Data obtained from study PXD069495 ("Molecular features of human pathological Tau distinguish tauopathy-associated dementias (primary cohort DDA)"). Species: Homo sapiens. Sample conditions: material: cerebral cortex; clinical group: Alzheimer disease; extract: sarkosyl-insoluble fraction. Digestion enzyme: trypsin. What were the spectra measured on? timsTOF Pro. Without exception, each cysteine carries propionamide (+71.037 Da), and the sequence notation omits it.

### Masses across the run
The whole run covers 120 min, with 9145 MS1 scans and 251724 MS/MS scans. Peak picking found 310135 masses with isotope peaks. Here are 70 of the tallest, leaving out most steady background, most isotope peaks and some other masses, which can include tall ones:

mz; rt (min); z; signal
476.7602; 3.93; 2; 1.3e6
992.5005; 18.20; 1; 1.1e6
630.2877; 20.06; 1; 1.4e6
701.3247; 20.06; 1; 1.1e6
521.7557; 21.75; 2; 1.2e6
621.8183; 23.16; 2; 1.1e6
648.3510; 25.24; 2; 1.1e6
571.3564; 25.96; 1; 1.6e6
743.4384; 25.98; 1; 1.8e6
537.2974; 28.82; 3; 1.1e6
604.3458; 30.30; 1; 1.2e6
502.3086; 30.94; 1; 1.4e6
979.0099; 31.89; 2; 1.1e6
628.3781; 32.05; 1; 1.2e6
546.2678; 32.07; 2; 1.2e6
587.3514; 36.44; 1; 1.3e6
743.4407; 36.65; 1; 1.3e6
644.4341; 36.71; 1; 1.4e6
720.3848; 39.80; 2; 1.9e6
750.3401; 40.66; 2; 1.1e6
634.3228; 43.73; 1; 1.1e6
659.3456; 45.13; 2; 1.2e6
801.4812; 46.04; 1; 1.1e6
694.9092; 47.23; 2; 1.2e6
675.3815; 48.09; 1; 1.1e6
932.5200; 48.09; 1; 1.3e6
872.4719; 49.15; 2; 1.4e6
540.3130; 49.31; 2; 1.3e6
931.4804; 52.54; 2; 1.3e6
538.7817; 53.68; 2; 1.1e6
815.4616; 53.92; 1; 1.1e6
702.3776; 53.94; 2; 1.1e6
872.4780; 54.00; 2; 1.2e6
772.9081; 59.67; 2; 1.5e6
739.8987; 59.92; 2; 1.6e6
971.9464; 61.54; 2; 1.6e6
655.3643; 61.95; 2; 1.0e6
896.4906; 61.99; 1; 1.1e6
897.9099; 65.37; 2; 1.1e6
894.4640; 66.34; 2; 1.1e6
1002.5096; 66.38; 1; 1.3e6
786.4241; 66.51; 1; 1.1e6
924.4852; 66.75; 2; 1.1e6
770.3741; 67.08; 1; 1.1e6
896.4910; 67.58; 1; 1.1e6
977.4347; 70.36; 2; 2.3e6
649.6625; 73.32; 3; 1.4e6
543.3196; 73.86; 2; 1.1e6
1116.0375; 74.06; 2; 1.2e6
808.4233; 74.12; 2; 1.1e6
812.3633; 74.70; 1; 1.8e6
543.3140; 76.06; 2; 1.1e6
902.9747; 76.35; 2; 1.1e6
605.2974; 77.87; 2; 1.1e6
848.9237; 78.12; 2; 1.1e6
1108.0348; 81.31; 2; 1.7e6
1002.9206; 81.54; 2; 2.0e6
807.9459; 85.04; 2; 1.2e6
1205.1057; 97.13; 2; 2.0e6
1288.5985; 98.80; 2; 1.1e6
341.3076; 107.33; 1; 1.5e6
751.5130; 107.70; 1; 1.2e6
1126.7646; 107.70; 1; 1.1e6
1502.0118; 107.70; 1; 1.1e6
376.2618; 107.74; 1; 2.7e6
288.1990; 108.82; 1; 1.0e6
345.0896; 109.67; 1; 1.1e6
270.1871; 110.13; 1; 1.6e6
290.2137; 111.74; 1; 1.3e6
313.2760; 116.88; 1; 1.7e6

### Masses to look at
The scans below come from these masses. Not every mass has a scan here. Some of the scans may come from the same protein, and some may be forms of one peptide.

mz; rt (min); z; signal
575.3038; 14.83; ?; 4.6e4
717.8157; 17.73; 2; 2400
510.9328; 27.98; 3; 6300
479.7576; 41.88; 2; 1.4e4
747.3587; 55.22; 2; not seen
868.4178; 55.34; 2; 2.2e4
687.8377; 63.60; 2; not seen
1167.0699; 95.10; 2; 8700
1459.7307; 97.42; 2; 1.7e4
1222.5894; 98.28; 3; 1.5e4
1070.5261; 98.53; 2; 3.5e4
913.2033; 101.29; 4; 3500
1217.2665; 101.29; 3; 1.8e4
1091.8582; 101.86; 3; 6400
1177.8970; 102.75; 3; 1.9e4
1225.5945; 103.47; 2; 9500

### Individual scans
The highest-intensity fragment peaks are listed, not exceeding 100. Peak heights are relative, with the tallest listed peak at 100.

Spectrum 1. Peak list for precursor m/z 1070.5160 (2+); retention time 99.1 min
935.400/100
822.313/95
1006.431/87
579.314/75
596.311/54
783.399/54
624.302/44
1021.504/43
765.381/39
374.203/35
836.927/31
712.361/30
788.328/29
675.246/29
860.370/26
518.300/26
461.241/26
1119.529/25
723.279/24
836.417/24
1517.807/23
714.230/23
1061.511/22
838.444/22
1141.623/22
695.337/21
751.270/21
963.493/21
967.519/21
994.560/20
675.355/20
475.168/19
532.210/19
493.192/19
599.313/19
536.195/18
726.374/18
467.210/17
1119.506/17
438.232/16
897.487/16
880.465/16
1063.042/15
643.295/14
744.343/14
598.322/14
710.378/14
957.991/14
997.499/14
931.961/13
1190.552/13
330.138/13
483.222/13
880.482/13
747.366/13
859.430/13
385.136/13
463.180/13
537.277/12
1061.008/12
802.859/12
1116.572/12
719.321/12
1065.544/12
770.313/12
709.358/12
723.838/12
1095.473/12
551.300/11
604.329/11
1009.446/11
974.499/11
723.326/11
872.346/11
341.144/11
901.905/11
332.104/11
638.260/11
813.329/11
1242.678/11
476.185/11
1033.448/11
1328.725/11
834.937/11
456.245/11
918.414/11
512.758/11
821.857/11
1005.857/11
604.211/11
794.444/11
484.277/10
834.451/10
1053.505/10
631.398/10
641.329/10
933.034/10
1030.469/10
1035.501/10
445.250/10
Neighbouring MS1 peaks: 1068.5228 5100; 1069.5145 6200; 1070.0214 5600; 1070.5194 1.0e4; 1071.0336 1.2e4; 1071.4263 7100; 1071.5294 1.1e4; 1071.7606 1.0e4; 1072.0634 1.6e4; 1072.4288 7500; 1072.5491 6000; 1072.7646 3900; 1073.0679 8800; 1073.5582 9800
What it could be:
- FDTEEEAIAIANAADVGLAGY (confidence 0.99)
Fragment annotation: 579.31 = y6 | 765.38 = y8 | 836.42 = y9 | 1021.50 = y11 | 493.19 = b4 | 751.27 = b6 | 822.31 = b7 | 935.40 = b8 | 1006.43 = b9 | 1119.53 = b10 | 1190.55 = b11 | 747.37 = y8-H2O | 1116.57 = y12-H2O | 723.28 = a6 | 1061.51 = precursor-H2O²⁺ | 475.17 = internal DTEE

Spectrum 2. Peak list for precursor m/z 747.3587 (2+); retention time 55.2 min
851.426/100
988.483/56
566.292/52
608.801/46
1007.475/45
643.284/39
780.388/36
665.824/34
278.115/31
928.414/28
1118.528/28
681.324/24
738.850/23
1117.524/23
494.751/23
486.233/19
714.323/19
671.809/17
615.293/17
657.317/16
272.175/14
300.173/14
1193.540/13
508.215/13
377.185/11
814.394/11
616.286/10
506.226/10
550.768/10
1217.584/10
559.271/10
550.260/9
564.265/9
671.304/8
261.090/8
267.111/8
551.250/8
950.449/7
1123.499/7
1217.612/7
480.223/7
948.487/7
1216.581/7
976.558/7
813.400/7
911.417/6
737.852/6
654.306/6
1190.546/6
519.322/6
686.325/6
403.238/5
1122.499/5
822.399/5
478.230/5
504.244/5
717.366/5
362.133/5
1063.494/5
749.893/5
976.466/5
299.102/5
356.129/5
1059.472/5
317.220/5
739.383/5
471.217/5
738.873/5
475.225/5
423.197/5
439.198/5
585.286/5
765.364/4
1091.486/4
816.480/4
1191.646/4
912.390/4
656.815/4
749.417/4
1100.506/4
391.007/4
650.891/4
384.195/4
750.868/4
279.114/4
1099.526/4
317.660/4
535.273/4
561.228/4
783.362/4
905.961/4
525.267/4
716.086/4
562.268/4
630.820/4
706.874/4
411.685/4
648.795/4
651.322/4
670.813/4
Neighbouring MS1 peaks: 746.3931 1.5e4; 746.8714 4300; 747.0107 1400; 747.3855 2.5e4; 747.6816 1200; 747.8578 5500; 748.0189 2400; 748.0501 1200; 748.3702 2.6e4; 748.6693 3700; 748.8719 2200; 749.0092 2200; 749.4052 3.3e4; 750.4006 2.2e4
What it could be:
- YNVEHAVDYVER (confidence 0.99)
Fragment annotation: 566.29 = y4 | 681.32 = y5 | 780.39 = y6 | 851.43 = y7 | 988.48 = y8 | 494.75 = y8²⁺ | 1117.52 = y9 | 559.27 = y9²⁺ | 1216.58 = y10 | 608.80 = y10²⁺ | 665.82 = y11²⁺ | 278.12 = b2 | 377.19 = b3 | 506.23 = b4 | 643.28 = b5 | 714.32 = b6 | 813.40 = b7 | 928.41 = b8 | 1091.49 = b9 | 1190.55 = b10 | 486.23 = y8-NH3²⁺ | 1099.53 = y9-H2O | 1100.51 = y9-NH3 | 550.26 = y9-H2O²⁺ | 656.82 = y11-H2O²⁺ | 657.32 = y11-NH3²⁺ | 261.09 = b2-NH3 | 478.23 = a4 | 615.29 = a5 | 686.33 = a6 | 738.85 = precursor-NH3²⁺ | 267.11 = internal EH | 423.20 = internal HAVD | 480.22 = internal NVEH | 1118.53 = y9 M+1 | 1217.58 = y10 M+1

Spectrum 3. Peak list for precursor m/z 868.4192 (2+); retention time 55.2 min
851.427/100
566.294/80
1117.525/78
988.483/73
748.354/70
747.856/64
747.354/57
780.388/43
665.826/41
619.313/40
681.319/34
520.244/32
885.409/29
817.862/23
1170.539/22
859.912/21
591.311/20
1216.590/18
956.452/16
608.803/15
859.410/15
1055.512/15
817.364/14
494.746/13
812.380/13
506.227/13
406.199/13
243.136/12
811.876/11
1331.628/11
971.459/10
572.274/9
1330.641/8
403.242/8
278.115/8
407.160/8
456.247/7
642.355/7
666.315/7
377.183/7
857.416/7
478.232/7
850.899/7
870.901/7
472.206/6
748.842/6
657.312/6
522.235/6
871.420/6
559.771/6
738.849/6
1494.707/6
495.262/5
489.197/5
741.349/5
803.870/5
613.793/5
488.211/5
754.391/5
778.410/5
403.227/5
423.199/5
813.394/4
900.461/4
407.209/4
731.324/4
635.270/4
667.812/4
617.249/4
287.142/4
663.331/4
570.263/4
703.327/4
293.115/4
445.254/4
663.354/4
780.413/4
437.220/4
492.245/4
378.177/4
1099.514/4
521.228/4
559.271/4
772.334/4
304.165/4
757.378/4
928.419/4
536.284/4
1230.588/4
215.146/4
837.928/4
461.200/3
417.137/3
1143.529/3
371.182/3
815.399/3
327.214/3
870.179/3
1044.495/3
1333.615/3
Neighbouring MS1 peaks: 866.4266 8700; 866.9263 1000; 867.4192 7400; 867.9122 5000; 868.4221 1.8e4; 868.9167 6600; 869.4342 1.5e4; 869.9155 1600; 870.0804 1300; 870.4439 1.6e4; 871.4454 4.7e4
Compared with scan 2, the neutral mass is about 242.12 Da heavier. Shared peaks include that scan's y7, y8, y8²⁺, y9, y9²⁺, y10, y10²⁺ and y11²⁺. Moved by the same mass: that scan's b2 to 520.24 (b4 here), b3 to 619.31 (b5 here), b4 to 748.35 (b6 here), b5 to 885.41 (b7 here), b6 to 956.45 (b8 here).
What it could be:
- IEYNVEHAVDYVER (confidence 0.99)
Fragment annotation: 304.17 = y2 | 403.23 = y3 | 566.29 = y4 | 681.32 = y5 | 780.39 = y6 | 851.43 = y7 | 988.48 = y8 | 494.75 = y8²⁺ | 1117.53 = y9 | 559.27 = y9²⁺ | 1216.59 = y10 | 608.80 = y10²⁺ | 1330.64 = y11 | 665.83 = y11²⁺ | 747.35 = y12²⁺ | 811.88 = y13²⁺ | 243.14 = b2 | 406.20 = b3 | 520.24 = b4 | 619.31 = b5 | 748.35 = b6 | 885.41 = b7 | 956.45 = b8 | 1055.51 = b9 | 1170.54 = b10 | 1333.62 = b11 | 971.46 = y8-NH3 | 1099.51 = y9-H2O | 657.31 = y11-NH3²⁺ | 738.85 = y12-NH3²⁺ | 731.32 = b6-NH3 | 492.25 = a4 | 591.31 = a5 | 857.42 = a7 | 859.41 = precursor-H2O²⁺ | 859.91 = precursor-NH3²⁺ | 278.12 = internal YN | 293.12 = internal EY | 377.18 = internal YNV | 423.20 = internal HAVD | 506.23 = internal EYNV | 747.86 = y12²⁺ M+1 | 812.38 = y13²⁺ M+1

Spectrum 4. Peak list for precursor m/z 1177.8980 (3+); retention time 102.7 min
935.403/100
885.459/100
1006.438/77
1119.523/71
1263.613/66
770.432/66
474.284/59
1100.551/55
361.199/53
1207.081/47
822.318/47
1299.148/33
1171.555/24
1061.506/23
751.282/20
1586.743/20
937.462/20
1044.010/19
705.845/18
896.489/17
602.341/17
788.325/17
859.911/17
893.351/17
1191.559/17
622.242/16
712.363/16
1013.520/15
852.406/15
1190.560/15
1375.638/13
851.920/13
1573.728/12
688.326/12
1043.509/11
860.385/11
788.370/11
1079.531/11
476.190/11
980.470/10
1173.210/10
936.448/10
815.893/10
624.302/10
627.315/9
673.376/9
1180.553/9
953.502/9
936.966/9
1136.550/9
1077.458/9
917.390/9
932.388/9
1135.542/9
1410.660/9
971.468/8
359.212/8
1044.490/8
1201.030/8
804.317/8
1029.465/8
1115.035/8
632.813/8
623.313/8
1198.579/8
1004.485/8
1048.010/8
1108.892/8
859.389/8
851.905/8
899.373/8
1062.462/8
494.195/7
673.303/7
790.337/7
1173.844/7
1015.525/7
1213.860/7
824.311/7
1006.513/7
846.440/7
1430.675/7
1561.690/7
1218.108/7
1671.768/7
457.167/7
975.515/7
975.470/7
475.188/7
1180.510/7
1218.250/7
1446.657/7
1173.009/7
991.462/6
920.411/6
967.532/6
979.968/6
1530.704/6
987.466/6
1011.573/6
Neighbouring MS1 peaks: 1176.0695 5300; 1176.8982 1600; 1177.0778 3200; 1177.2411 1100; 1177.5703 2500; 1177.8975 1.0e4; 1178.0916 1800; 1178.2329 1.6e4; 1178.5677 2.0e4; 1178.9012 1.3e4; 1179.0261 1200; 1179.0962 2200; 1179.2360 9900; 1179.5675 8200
Compared with scan 1, this peptide measures about 1391.65 Da heavier. Shared peaks include scan 1's b6, b7, b8, b9, b10 and b11.
What it could be:
- FDTEEEAIAIANAADVGLAGYFYSQDPAQIWR (confidence 0.99)
Fragment annotation: 361.20 = y2 | 474.28 = y3 | 602.34 = y4 | 673.38 = y5 | 770.43 = y6 | 885.46 = y7 | 1013.52 = y8 | 1100.55 = y9 | 1263.61 = y10 | 705.85 = y11²⁺ | 1573.73 = y12 | 815.89 = y13²⁺ | 936.45 = y16²⁺ | 1043.51 = y18²⁺ | 1171.56 = y21²⁺ | 1207.08 = y22²⁺ | 1299.15 = y24²⁺ | 622.24 = b5 | 751.28 = b6 | 822.32 = b7 | 935.40 = b8 | 1006.44 = b9 | 1119.52 = b10 | 1190.56 = b11 | 1375.64 = b13 | 1446.66 = b14 | 1561.69 = b15 | 623.31 = y10-H2O²⁺ | 1198.58 = y22-NH3²⁺ | 475.19 = b4-H2O | 804.32 = b7-H2O | 917.39 = b8-H2O | 1044.01 = y18²⁺ M+1 | 1191.56 = b11 M+1

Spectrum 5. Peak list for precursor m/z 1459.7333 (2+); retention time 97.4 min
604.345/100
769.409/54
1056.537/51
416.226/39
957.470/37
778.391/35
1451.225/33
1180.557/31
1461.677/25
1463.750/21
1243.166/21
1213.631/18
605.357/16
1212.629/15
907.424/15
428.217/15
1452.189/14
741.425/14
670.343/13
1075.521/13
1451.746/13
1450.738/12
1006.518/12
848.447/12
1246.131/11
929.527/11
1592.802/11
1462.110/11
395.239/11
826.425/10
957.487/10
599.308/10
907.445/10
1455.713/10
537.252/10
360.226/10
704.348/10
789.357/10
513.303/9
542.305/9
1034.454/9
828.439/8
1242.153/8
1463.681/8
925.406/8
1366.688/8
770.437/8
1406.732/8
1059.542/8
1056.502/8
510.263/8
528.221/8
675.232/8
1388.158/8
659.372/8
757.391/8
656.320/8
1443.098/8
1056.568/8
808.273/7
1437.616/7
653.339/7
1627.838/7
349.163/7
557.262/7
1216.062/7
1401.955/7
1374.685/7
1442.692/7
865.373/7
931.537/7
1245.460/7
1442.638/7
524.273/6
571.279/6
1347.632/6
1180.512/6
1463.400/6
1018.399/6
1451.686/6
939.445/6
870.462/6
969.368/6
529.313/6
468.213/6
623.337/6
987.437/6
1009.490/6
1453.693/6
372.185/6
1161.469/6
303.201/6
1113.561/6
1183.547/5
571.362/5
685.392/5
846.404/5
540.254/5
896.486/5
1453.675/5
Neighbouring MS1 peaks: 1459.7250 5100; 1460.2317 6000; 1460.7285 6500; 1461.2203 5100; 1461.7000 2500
What it could be:
- VAEQLEVGMVGVNEGLISSVECPFGGVK (confidence 0.99)
Fragment annotation: 303.20 = y3 | 360.23 = y4 | 604.35 = y6 | 778.39 = y7 | 907.45 = y8 | 1006.52 = y9 | 1180.56 = y11 | 1406.73 = y13 | 1463.75 = y14 | 1592.80 = y15 | 1075.52 = y21²⁺ | 1246.13 = y24²⁺ | 1374.69 = y26²⁺ | 428.22 = b4 | 670.34 = b6 | 769.41 = b7 | 826.43 = b8 | 957.47 = b9 | 1056.54 = b10 | 1113.56 = b11 | 1212.63 = b12 | 1455.71 = b14 | 524.27 = b5-NH3 | 939.45 = b9-H2O | 1450.74 = precursor-H2O²⁺ | 1451.23 = precursor-NH3²⁺ | 1213.63 = b12 M+1

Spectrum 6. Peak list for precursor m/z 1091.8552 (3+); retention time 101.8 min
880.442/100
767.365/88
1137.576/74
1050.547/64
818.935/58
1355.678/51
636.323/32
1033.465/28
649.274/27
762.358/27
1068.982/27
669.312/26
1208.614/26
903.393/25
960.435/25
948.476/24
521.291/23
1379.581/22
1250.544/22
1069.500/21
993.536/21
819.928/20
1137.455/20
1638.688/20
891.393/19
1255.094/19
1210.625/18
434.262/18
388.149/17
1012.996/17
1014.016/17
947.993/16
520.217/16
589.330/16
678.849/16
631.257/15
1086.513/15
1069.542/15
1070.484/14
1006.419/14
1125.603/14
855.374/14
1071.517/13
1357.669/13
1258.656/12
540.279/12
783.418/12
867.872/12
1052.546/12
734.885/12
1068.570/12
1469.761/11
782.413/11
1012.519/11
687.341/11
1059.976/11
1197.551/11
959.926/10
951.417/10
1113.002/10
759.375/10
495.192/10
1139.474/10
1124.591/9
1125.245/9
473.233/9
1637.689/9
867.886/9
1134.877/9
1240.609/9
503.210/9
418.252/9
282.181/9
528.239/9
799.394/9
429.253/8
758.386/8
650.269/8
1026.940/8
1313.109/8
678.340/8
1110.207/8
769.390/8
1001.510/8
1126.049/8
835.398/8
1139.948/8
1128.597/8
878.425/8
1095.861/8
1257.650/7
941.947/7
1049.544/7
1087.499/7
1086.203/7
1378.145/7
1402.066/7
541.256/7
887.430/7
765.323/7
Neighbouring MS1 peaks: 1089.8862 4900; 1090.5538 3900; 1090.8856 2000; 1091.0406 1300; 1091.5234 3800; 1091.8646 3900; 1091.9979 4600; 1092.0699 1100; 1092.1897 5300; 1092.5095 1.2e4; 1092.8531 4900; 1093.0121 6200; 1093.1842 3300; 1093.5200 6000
What it could be:
- TTTSEELEDMLESGNPAIFASGIIMDSSISK (confidence 0.99)
Fragment annotation: 434.26 = y4 | 521.29 = y5 | 636.32 = y6 | 767.37 = y7 | 880.44 = y8 | 993.54 = y9 | 1050.55 = y10 | 1137.58 = y11 | 1208.61 = y12 | 1355.68 = y13 | 678.34 = y13²⁺ | 734.89 = y14²⁺ | 818.94 = y16²⁺ | 947.99 = y19²⁺ | 1012.52 = y20²⁺ | 520.22 = b5 | 649.27 = b6 | 762.36 = b7 | 891.39 = b8 | 1006.42 = b9 | 1137.46 = b10 | 1250.54 = b11 | 1379.58 = b12 | 1637.69 = b15 | 1126.05 = y22-NH3²⁺ | 631.26 = b6-H2O | 282.18 = internal PAI | 388.15 = internal ESGN

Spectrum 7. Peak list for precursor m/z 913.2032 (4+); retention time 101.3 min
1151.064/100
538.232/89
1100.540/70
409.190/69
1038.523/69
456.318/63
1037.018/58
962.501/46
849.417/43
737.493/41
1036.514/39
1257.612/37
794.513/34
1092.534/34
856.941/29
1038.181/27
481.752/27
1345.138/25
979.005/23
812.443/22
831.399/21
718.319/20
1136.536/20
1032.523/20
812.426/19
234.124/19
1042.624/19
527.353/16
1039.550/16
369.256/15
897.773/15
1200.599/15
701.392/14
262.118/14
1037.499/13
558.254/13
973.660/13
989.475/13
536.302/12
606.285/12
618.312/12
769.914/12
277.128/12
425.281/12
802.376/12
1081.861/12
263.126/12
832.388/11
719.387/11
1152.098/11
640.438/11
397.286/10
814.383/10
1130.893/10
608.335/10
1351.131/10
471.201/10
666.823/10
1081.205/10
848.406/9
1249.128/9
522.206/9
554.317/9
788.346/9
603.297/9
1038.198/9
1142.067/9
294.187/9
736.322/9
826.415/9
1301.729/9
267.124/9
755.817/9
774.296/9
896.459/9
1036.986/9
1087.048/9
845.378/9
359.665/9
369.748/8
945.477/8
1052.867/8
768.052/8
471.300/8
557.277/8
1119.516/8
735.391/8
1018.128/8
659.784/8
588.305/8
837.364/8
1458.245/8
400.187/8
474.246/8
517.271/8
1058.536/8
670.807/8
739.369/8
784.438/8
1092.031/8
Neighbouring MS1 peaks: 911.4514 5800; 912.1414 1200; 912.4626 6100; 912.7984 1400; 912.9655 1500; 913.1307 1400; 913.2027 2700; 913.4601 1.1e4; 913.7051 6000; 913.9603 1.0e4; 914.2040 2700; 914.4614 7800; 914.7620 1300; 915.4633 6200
What it could be:
- NFFEPTLLCNVTQDMLCTHEETFGPLAPVIK (confidence 0.99)
Fragment annotation: 456.32 = y4 | 527.35 = y5 | 640.44 = y6 | 737.49 = y7 | 369.26 = y7²⁺ | 794.51 = y8 | 471.30 = y9²⁺ | 1042.62 = y10 | 719.39 = y13²⁺ | 769.91 = y14²⁺ | 856.94 = y15²⁺ | 979.01 = y17²⁺ | 1036.51 = y18²⁺ | 1100.54 = y19²⁺ | 1151.06 = y20²⁺ | 1200.60 = y21²⁺ | 1257.61 = y22²⁺ | 1038.18 = y27³⁺ | 1081.21 = y28³⁺ | 262.12 = b2 | 409.19 = b3 | 538.23 = b4 | 736.32 = b6 | 849.42 = b7 | 962.50 = b8 | 1136.54 = b9 | 1092.03 = y19-NH3²⁺ | 1142.07 = y20-H2O²⁺ | 1249.13 = y22-NH3²⁺ | 718.32 = b6-H2O | 831.40 = b7-H2O | 832.39 = b7-NH3 | 945.48 = b8-NH3 | 1119.52 = b9-NH3 | 234.12 = a2 | 1037.02 = y18²⁺ M+1 | 1038.52 = y27³⁺ M+1

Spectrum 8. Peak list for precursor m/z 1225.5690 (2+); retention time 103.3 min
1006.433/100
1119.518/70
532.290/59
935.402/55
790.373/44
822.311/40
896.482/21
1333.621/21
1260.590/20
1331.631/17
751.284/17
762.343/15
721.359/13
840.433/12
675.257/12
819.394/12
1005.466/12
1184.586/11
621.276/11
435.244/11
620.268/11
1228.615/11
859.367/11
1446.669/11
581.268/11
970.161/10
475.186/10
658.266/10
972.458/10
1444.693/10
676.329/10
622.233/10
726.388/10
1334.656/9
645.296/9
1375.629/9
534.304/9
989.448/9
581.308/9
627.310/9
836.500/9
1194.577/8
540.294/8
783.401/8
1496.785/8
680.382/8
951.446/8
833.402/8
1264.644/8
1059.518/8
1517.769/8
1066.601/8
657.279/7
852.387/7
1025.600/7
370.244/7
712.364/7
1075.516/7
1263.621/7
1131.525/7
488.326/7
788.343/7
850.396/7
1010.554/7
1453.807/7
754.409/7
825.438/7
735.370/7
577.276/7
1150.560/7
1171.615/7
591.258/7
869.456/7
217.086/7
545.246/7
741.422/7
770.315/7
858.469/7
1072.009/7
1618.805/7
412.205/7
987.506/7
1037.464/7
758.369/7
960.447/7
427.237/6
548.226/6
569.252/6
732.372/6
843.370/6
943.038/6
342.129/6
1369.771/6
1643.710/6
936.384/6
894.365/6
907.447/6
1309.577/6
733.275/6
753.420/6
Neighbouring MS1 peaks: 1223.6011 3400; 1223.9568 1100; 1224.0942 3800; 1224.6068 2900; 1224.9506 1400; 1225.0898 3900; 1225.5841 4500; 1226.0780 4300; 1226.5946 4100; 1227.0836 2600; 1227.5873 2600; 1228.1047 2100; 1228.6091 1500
Against scan 1, this peptide measures about 310.11 Da heavier. Recurring here: scan 1's b6, b7, b8, b9 and b10. Shifted by that mass: that scan's y11 to 1331.63 (y13 here).
What it could be:
- FDTEEEAIAIANAADVGLAGYFY (confidence 0.99)
Fragment annotation: 620.27 = y5 | 790.37 = y7 | 1075.52 = y10 | 1260.59 = y12 | 1331.63 = y13 | 1444.69 = y14 | 622.23 = b5 | 751.28 = b6 | 822.31 = b7 | 935.40 = b8 | 1006.43 = b9 | 1119.52 = b10 | 1375.63 = b13 | 1446.67 = b14 | 475.19 = b4-H2O | 733.28 = b6-H2O

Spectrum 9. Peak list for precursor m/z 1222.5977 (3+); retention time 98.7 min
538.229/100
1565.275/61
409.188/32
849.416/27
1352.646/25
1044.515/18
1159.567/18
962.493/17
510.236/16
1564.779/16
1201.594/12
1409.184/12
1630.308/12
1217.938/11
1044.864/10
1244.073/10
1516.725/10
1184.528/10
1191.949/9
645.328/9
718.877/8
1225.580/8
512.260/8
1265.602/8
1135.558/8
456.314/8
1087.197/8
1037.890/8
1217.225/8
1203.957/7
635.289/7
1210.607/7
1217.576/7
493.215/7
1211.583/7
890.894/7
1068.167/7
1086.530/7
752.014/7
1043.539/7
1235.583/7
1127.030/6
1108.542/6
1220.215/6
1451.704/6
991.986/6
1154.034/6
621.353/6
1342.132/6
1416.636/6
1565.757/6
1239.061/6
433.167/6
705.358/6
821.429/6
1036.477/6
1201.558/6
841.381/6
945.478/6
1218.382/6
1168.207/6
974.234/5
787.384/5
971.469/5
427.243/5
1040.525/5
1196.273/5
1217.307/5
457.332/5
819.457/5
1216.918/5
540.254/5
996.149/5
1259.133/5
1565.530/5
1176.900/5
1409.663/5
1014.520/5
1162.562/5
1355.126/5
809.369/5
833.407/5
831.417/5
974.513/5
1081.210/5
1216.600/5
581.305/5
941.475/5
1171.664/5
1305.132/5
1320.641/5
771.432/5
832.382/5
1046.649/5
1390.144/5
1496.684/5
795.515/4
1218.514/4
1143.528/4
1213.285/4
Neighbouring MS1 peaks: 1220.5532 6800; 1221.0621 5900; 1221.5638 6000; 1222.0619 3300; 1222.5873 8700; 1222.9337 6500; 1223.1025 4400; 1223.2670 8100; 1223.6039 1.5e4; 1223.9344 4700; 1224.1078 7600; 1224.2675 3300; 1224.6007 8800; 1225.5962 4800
Compared with scan 7, this peptide measures about 15.99 Da heavier. The peaks in common include that scan's b3, b4, b7, b8 and y4. Moved by the same mass, divided by the ion's charge: that scan's y18²⁺ to 1044.52, y19²⁺ to 1108.54, y22²⁺ to 1265.60, y28³⁺ to 1086.53.
What it could be:
- NFFEPTLLCNVTQDM(ox)LCTHEETFGPLAPVIK (confidence 0.90)
Fragment annotation: 456.31 = y4 | 1171.66 = y11 | 1044.52 = y18²⁺ | 1108.54 = y19²⁺ | 1265.60 = y22²⁺ | 1352.65 = y23²⁺ | 1409.18 = y24²⁺ | 1564.78 = y27²⁺ | 1086.53 = y28³⁺ | 1135.56 = y29³⁺ | 409.19 = b3 | 538.23 = b4 | 635.29 = b5 | 849.42 = b7 | 962.49 = b8 | 1320.64 = y23-CH4SO²⁺ | 831.42 = b7-H2O | 832.38 = b7-NH3 | 945.48 = b8-NH3 | 1239.06 = b20-H2O²⁺ | 510.24 = a4 | 1216.60 = precursor-H2O³⁺ | 1216.92 = precursor-NH3³⁺

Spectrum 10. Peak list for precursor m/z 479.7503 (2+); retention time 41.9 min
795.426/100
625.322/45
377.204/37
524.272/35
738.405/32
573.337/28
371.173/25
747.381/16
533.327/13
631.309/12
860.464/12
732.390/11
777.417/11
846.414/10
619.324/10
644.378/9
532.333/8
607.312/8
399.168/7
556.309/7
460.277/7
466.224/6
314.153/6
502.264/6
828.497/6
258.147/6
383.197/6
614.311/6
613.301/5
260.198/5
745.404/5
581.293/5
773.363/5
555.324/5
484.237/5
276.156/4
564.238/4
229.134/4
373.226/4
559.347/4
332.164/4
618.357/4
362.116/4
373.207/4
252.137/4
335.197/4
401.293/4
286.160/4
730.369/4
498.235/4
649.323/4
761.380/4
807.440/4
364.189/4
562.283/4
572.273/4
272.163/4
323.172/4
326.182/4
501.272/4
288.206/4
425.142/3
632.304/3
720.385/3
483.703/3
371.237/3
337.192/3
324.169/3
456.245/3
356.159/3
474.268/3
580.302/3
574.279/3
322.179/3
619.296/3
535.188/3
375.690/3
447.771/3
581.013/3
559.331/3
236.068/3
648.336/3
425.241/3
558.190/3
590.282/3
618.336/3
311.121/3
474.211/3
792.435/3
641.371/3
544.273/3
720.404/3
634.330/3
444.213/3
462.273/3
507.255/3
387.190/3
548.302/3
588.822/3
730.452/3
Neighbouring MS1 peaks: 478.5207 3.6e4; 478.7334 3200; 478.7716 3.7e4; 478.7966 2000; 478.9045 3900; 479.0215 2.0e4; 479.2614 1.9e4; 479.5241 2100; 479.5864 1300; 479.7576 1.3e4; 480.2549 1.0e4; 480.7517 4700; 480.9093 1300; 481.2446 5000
What it could be:
- YGLTFTEK (confidence 0.99)
Fragment annotation: 276.16 = y2 | 377.20 = y3 | 524.27 = y4 | 625.32 = y5 | 738.41 = y6 | 795.43 = y7 | 258.15 = y2-H2O | 607.31 = y5-H2O | 777.42 = y7-H2O | 272.16 = internal GLT

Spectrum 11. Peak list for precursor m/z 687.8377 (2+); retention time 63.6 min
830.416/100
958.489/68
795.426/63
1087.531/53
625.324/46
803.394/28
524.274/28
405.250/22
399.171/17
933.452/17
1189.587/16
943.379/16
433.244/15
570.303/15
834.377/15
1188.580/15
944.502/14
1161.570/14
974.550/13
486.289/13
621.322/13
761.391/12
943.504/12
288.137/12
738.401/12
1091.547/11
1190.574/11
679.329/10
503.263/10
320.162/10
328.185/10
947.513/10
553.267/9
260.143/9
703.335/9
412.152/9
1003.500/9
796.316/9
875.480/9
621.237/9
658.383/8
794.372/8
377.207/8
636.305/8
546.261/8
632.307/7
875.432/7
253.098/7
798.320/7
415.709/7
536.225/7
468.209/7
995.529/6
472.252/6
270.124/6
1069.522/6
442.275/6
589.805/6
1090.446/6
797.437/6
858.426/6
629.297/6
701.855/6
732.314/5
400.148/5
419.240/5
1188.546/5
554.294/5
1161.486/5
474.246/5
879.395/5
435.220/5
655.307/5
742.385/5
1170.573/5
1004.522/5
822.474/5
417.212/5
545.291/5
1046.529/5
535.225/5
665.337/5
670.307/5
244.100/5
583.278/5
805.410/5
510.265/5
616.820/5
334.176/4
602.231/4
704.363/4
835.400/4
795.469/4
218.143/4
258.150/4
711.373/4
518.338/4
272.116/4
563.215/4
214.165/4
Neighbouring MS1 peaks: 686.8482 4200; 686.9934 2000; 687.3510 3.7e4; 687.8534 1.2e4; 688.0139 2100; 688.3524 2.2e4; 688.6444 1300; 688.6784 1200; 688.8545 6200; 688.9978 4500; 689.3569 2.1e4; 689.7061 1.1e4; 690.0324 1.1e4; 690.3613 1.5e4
Relative to scan 10, the neutral mass is about 416.17 Da heavier. Shared peaks include that scan's y3, y4, y5, y6 and y7.
What it could be:
- WTEYGLTFTEK (confidence 0.99)
Fragment annotation: 377.21 = y3 | 524.27 = y4 | 625.32 = y5 | 738.40 = y6 | 795.43 = y7 | 958.49 = y8 | 1087.53 = y9 | 1188.58 = y10 | 288.14 = b2 | 258.15 = y2-H2O | 1069.52 = y9-H2O | 1170.57 = y10-H2O | 270.12 = b2-H2O | 399.17 = b3-H2O | 260.14 = a2 | 679.33 = precursor-NH3²⁺ | 334.18 = internal YGL | 1189.59 = y10 M+1

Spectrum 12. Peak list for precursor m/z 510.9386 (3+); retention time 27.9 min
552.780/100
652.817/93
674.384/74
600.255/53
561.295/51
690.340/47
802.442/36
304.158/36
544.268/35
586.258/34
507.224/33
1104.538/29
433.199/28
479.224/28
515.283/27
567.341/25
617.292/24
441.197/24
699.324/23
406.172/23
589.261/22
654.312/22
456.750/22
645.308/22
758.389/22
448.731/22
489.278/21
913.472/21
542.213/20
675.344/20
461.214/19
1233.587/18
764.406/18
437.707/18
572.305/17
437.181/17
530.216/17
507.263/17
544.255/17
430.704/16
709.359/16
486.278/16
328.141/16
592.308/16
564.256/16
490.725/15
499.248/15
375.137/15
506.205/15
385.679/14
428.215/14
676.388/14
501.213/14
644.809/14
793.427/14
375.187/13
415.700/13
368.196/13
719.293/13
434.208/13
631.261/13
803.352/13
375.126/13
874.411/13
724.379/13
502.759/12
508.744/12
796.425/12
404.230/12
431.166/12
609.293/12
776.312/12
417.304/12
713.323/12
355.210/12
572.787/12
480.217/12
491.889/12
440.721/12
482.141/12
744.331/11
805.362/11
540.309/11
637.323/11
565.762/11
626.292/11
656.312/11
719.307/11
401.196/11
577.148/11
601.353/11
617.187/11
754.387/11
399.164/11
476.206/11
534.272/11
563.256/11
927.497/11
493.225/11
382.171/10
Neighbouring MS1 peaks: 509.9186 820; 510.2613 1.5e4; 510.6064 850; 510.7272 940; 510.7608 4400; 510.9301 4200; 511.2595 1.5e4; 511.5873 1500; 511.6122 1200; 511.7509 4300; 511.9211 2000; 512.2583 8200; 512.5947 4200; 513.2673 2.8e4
What it could be:
- LIAECQQLKEER (confidence 0.99)
Fragment annotation: 304.16 = y2 | 433.20 = y3 | 561.30 = y4 | 674.38 = y5 | 802.44 = y6 | 1104.54 = y8 | 552.78 = y8²⁺ | 1233.59 = y9 | 617.29 = y9²⁺ | 652.82 = y10²⁺ | 709.36 = y11²⁺ | 544.27 = y4-NH3 | 913.47 = y7-NH3 | 456.75 = y7-H2O²⁺ | 544.26 = internal CQQL

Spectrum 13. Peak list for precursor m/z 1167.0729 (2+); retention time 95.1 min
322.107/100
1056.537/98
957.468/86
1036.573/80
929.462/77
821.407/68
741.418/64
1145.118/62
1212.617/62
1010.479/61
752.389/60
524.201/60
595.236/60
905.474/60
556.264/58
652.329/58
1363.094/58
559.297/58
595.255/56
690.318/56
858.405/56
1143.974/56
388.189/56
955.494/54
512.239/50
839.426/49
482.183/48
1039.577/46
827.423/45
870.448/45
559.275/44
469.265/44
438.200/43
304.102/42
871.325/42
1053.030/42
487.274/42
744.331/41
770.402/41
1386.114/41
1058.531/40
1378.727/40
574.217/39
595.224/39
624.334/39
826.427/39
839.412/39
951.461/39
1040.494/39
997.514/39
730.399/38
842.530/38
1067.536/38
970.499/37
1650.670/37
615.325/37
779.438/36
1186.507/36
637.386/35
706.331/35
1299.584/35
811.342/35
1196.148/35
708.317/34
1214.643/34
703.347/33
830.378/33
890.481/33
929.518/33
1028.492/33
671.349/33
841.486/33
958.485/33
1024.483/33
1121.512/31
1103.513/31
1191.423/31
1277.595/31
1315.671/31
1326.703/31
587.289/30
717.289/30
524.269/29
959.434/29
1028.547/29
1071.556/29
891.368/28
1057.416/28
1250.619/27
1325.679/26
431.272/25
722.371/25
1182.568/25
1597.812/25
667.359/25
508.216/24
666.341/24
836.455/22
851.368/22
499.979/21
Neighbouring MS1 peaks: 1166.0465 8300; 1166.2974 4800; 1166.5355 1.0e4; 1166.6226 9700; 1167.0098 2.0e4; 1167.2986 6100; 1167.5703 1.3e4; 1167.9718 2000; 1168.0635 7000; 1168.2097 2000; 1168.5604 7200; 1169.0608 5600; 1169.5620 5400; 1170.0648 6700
Relative to scan 5, this peptide measures about 585.32 Da lighter. Shared peaks include that scan's b8, b9, b10 and b12. Moved by the same mass: that scan's y11 to 595.24 (y5 here), y13 to 821.41 (y7 here).
What it could be:
- VAEQLEVGMVGVNEGLISSVEC (confidence 0.90)
Fragment annotation: 322.11 = y2 | 595.24 = y5 | 708.32 = y6 | 821.41 = y7 | 1121.51 = y10 | 1277.60 = y12 | 826.43 = b8 | 957.47 = b9 | 1056.54 = b10 | 1212.62 = b12 | 690.32 = y6-H2O | 1103.51 = y10-H2O | 524.27 = b5-NH3 | 652.33 = b6-H2O | 752.39 = b7-NH3 | 1028.55 = a10

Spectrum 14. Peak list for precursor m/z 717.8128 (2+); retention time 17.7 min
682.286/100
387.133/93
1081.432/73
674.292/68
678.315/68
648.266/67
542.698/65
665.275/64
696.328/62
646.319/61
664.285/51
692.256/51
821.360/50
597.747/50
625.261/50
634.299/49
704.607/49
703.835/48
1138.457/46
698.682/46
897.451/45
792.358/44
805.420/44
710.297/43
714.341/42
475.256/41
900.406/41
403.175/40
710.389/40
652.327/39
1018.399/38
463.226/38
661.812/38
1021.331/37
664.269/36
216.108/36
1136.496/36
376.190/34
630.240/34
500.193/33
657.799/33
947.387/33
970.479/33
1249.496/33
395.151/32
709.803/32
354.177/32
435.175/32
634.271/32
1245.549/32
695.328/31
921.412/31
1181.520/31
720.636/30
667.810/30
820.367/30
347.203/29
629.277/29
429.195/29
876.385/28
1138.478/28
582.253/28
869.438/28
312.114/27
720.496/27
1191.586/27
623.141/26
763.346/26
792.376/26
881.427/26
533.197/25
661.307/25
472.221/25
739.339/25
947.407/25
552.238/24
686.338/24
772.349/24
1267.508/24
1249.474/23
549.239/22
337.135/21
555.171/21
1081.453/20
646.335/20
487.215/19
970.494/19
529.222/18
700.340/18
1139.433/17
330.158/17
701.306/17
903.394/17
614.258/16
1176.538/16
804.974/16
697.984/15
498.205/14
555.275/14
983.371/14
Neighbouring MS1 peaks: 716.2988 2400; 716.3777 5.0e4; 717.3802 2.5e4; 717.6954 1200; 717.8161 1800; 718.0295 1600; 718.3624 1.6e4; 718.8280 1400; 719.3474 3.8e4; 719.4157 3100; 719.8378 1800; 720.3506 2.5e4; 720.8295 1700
What it could be:
- APQGCSGVDECAR (confidence 0.90)
Fragment annotation: 549.24 = y4 | 664.27 = y5 | 763.35 = y6 | 820.37 = y7 | 1081.43 = y9 | 1138.46 = y10 | 682.29 = y12²⁺ | 354.18 = b4 | 403.18 = y3-NH3 | 1249.50 = y11-NH3 | 625.26 = y11-NH3²⁺

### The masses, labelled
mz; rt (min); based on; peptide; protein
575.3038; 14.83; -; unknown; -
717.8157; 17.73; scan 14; APQGCSGVDECAR; PBXIP1
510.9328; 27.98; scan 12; LIAECQQLKEER; SIK3
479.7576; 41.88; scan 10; YGLTFTEK; VDAC1 (or a close relative)
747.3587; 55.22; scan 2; YNVEHAVDYVER; STX1A
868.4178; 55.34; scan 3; IEYNVEHAVDYVER; STX1A
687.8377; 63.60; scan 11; WTEYGLTFTEK; VDAC1
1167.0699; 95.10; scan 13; VAEQLEVGMVGVNEGLISSVEC; ALDH5A1
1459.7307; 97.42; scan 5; VAEQLEVGMVGVNEGLISSVECPFGGVK; ALDH5A1
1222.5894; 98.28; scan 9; NFFEPTLLCNVTQDM(ox)LCTHEETFGPLAPVIK; ALDH5A1
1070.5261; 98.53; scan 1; FDTEEEAIAIANAADVGLAGY; ALDH5A1
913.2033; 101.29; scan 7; NFFEPTLLCNVTQDMLCTHEETFGPLAPVIK; ALDH5A1
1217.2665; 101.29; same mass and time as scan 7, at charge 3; NFFEPTLLCNVTQDMLCTHEETFGPLAPVIK; ALDH5A1
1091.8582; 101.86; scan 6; TTTSEELEDMLESGNPAIFASGIIMDSSISK; STX1A
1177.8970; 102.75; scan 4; FDTEEEAIAIANAADVGLAGYFYSQDPAQIWR; ALDH5A1
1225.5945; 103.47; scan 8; FDTEEEAIAIANAADVGLAGYFY; ALDH5A1

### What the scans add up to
- Scans 1, 4, 5, 7, 8, 9 and 13: 6 peptides of Succinate-semialdehyde dehydrogenase, mitochondrial (ALDH5A1, P51649). These scans cover residues 418-508 of its 535 residues.
- Scans 2, 3 and 6: 3 peptides of Syntaxin-1A (STX1A, Q16623). These scans cover residues 159-189 and 233-246 of its 288 residues.
- Scans 10 and 11: 2 peptides of Non-selective voltage-gated ion channel VDAC1 (VDAC1, P21796). These scans cover residues 64-74 of its 283 residues. 1 of the peptides could also come from a close relative.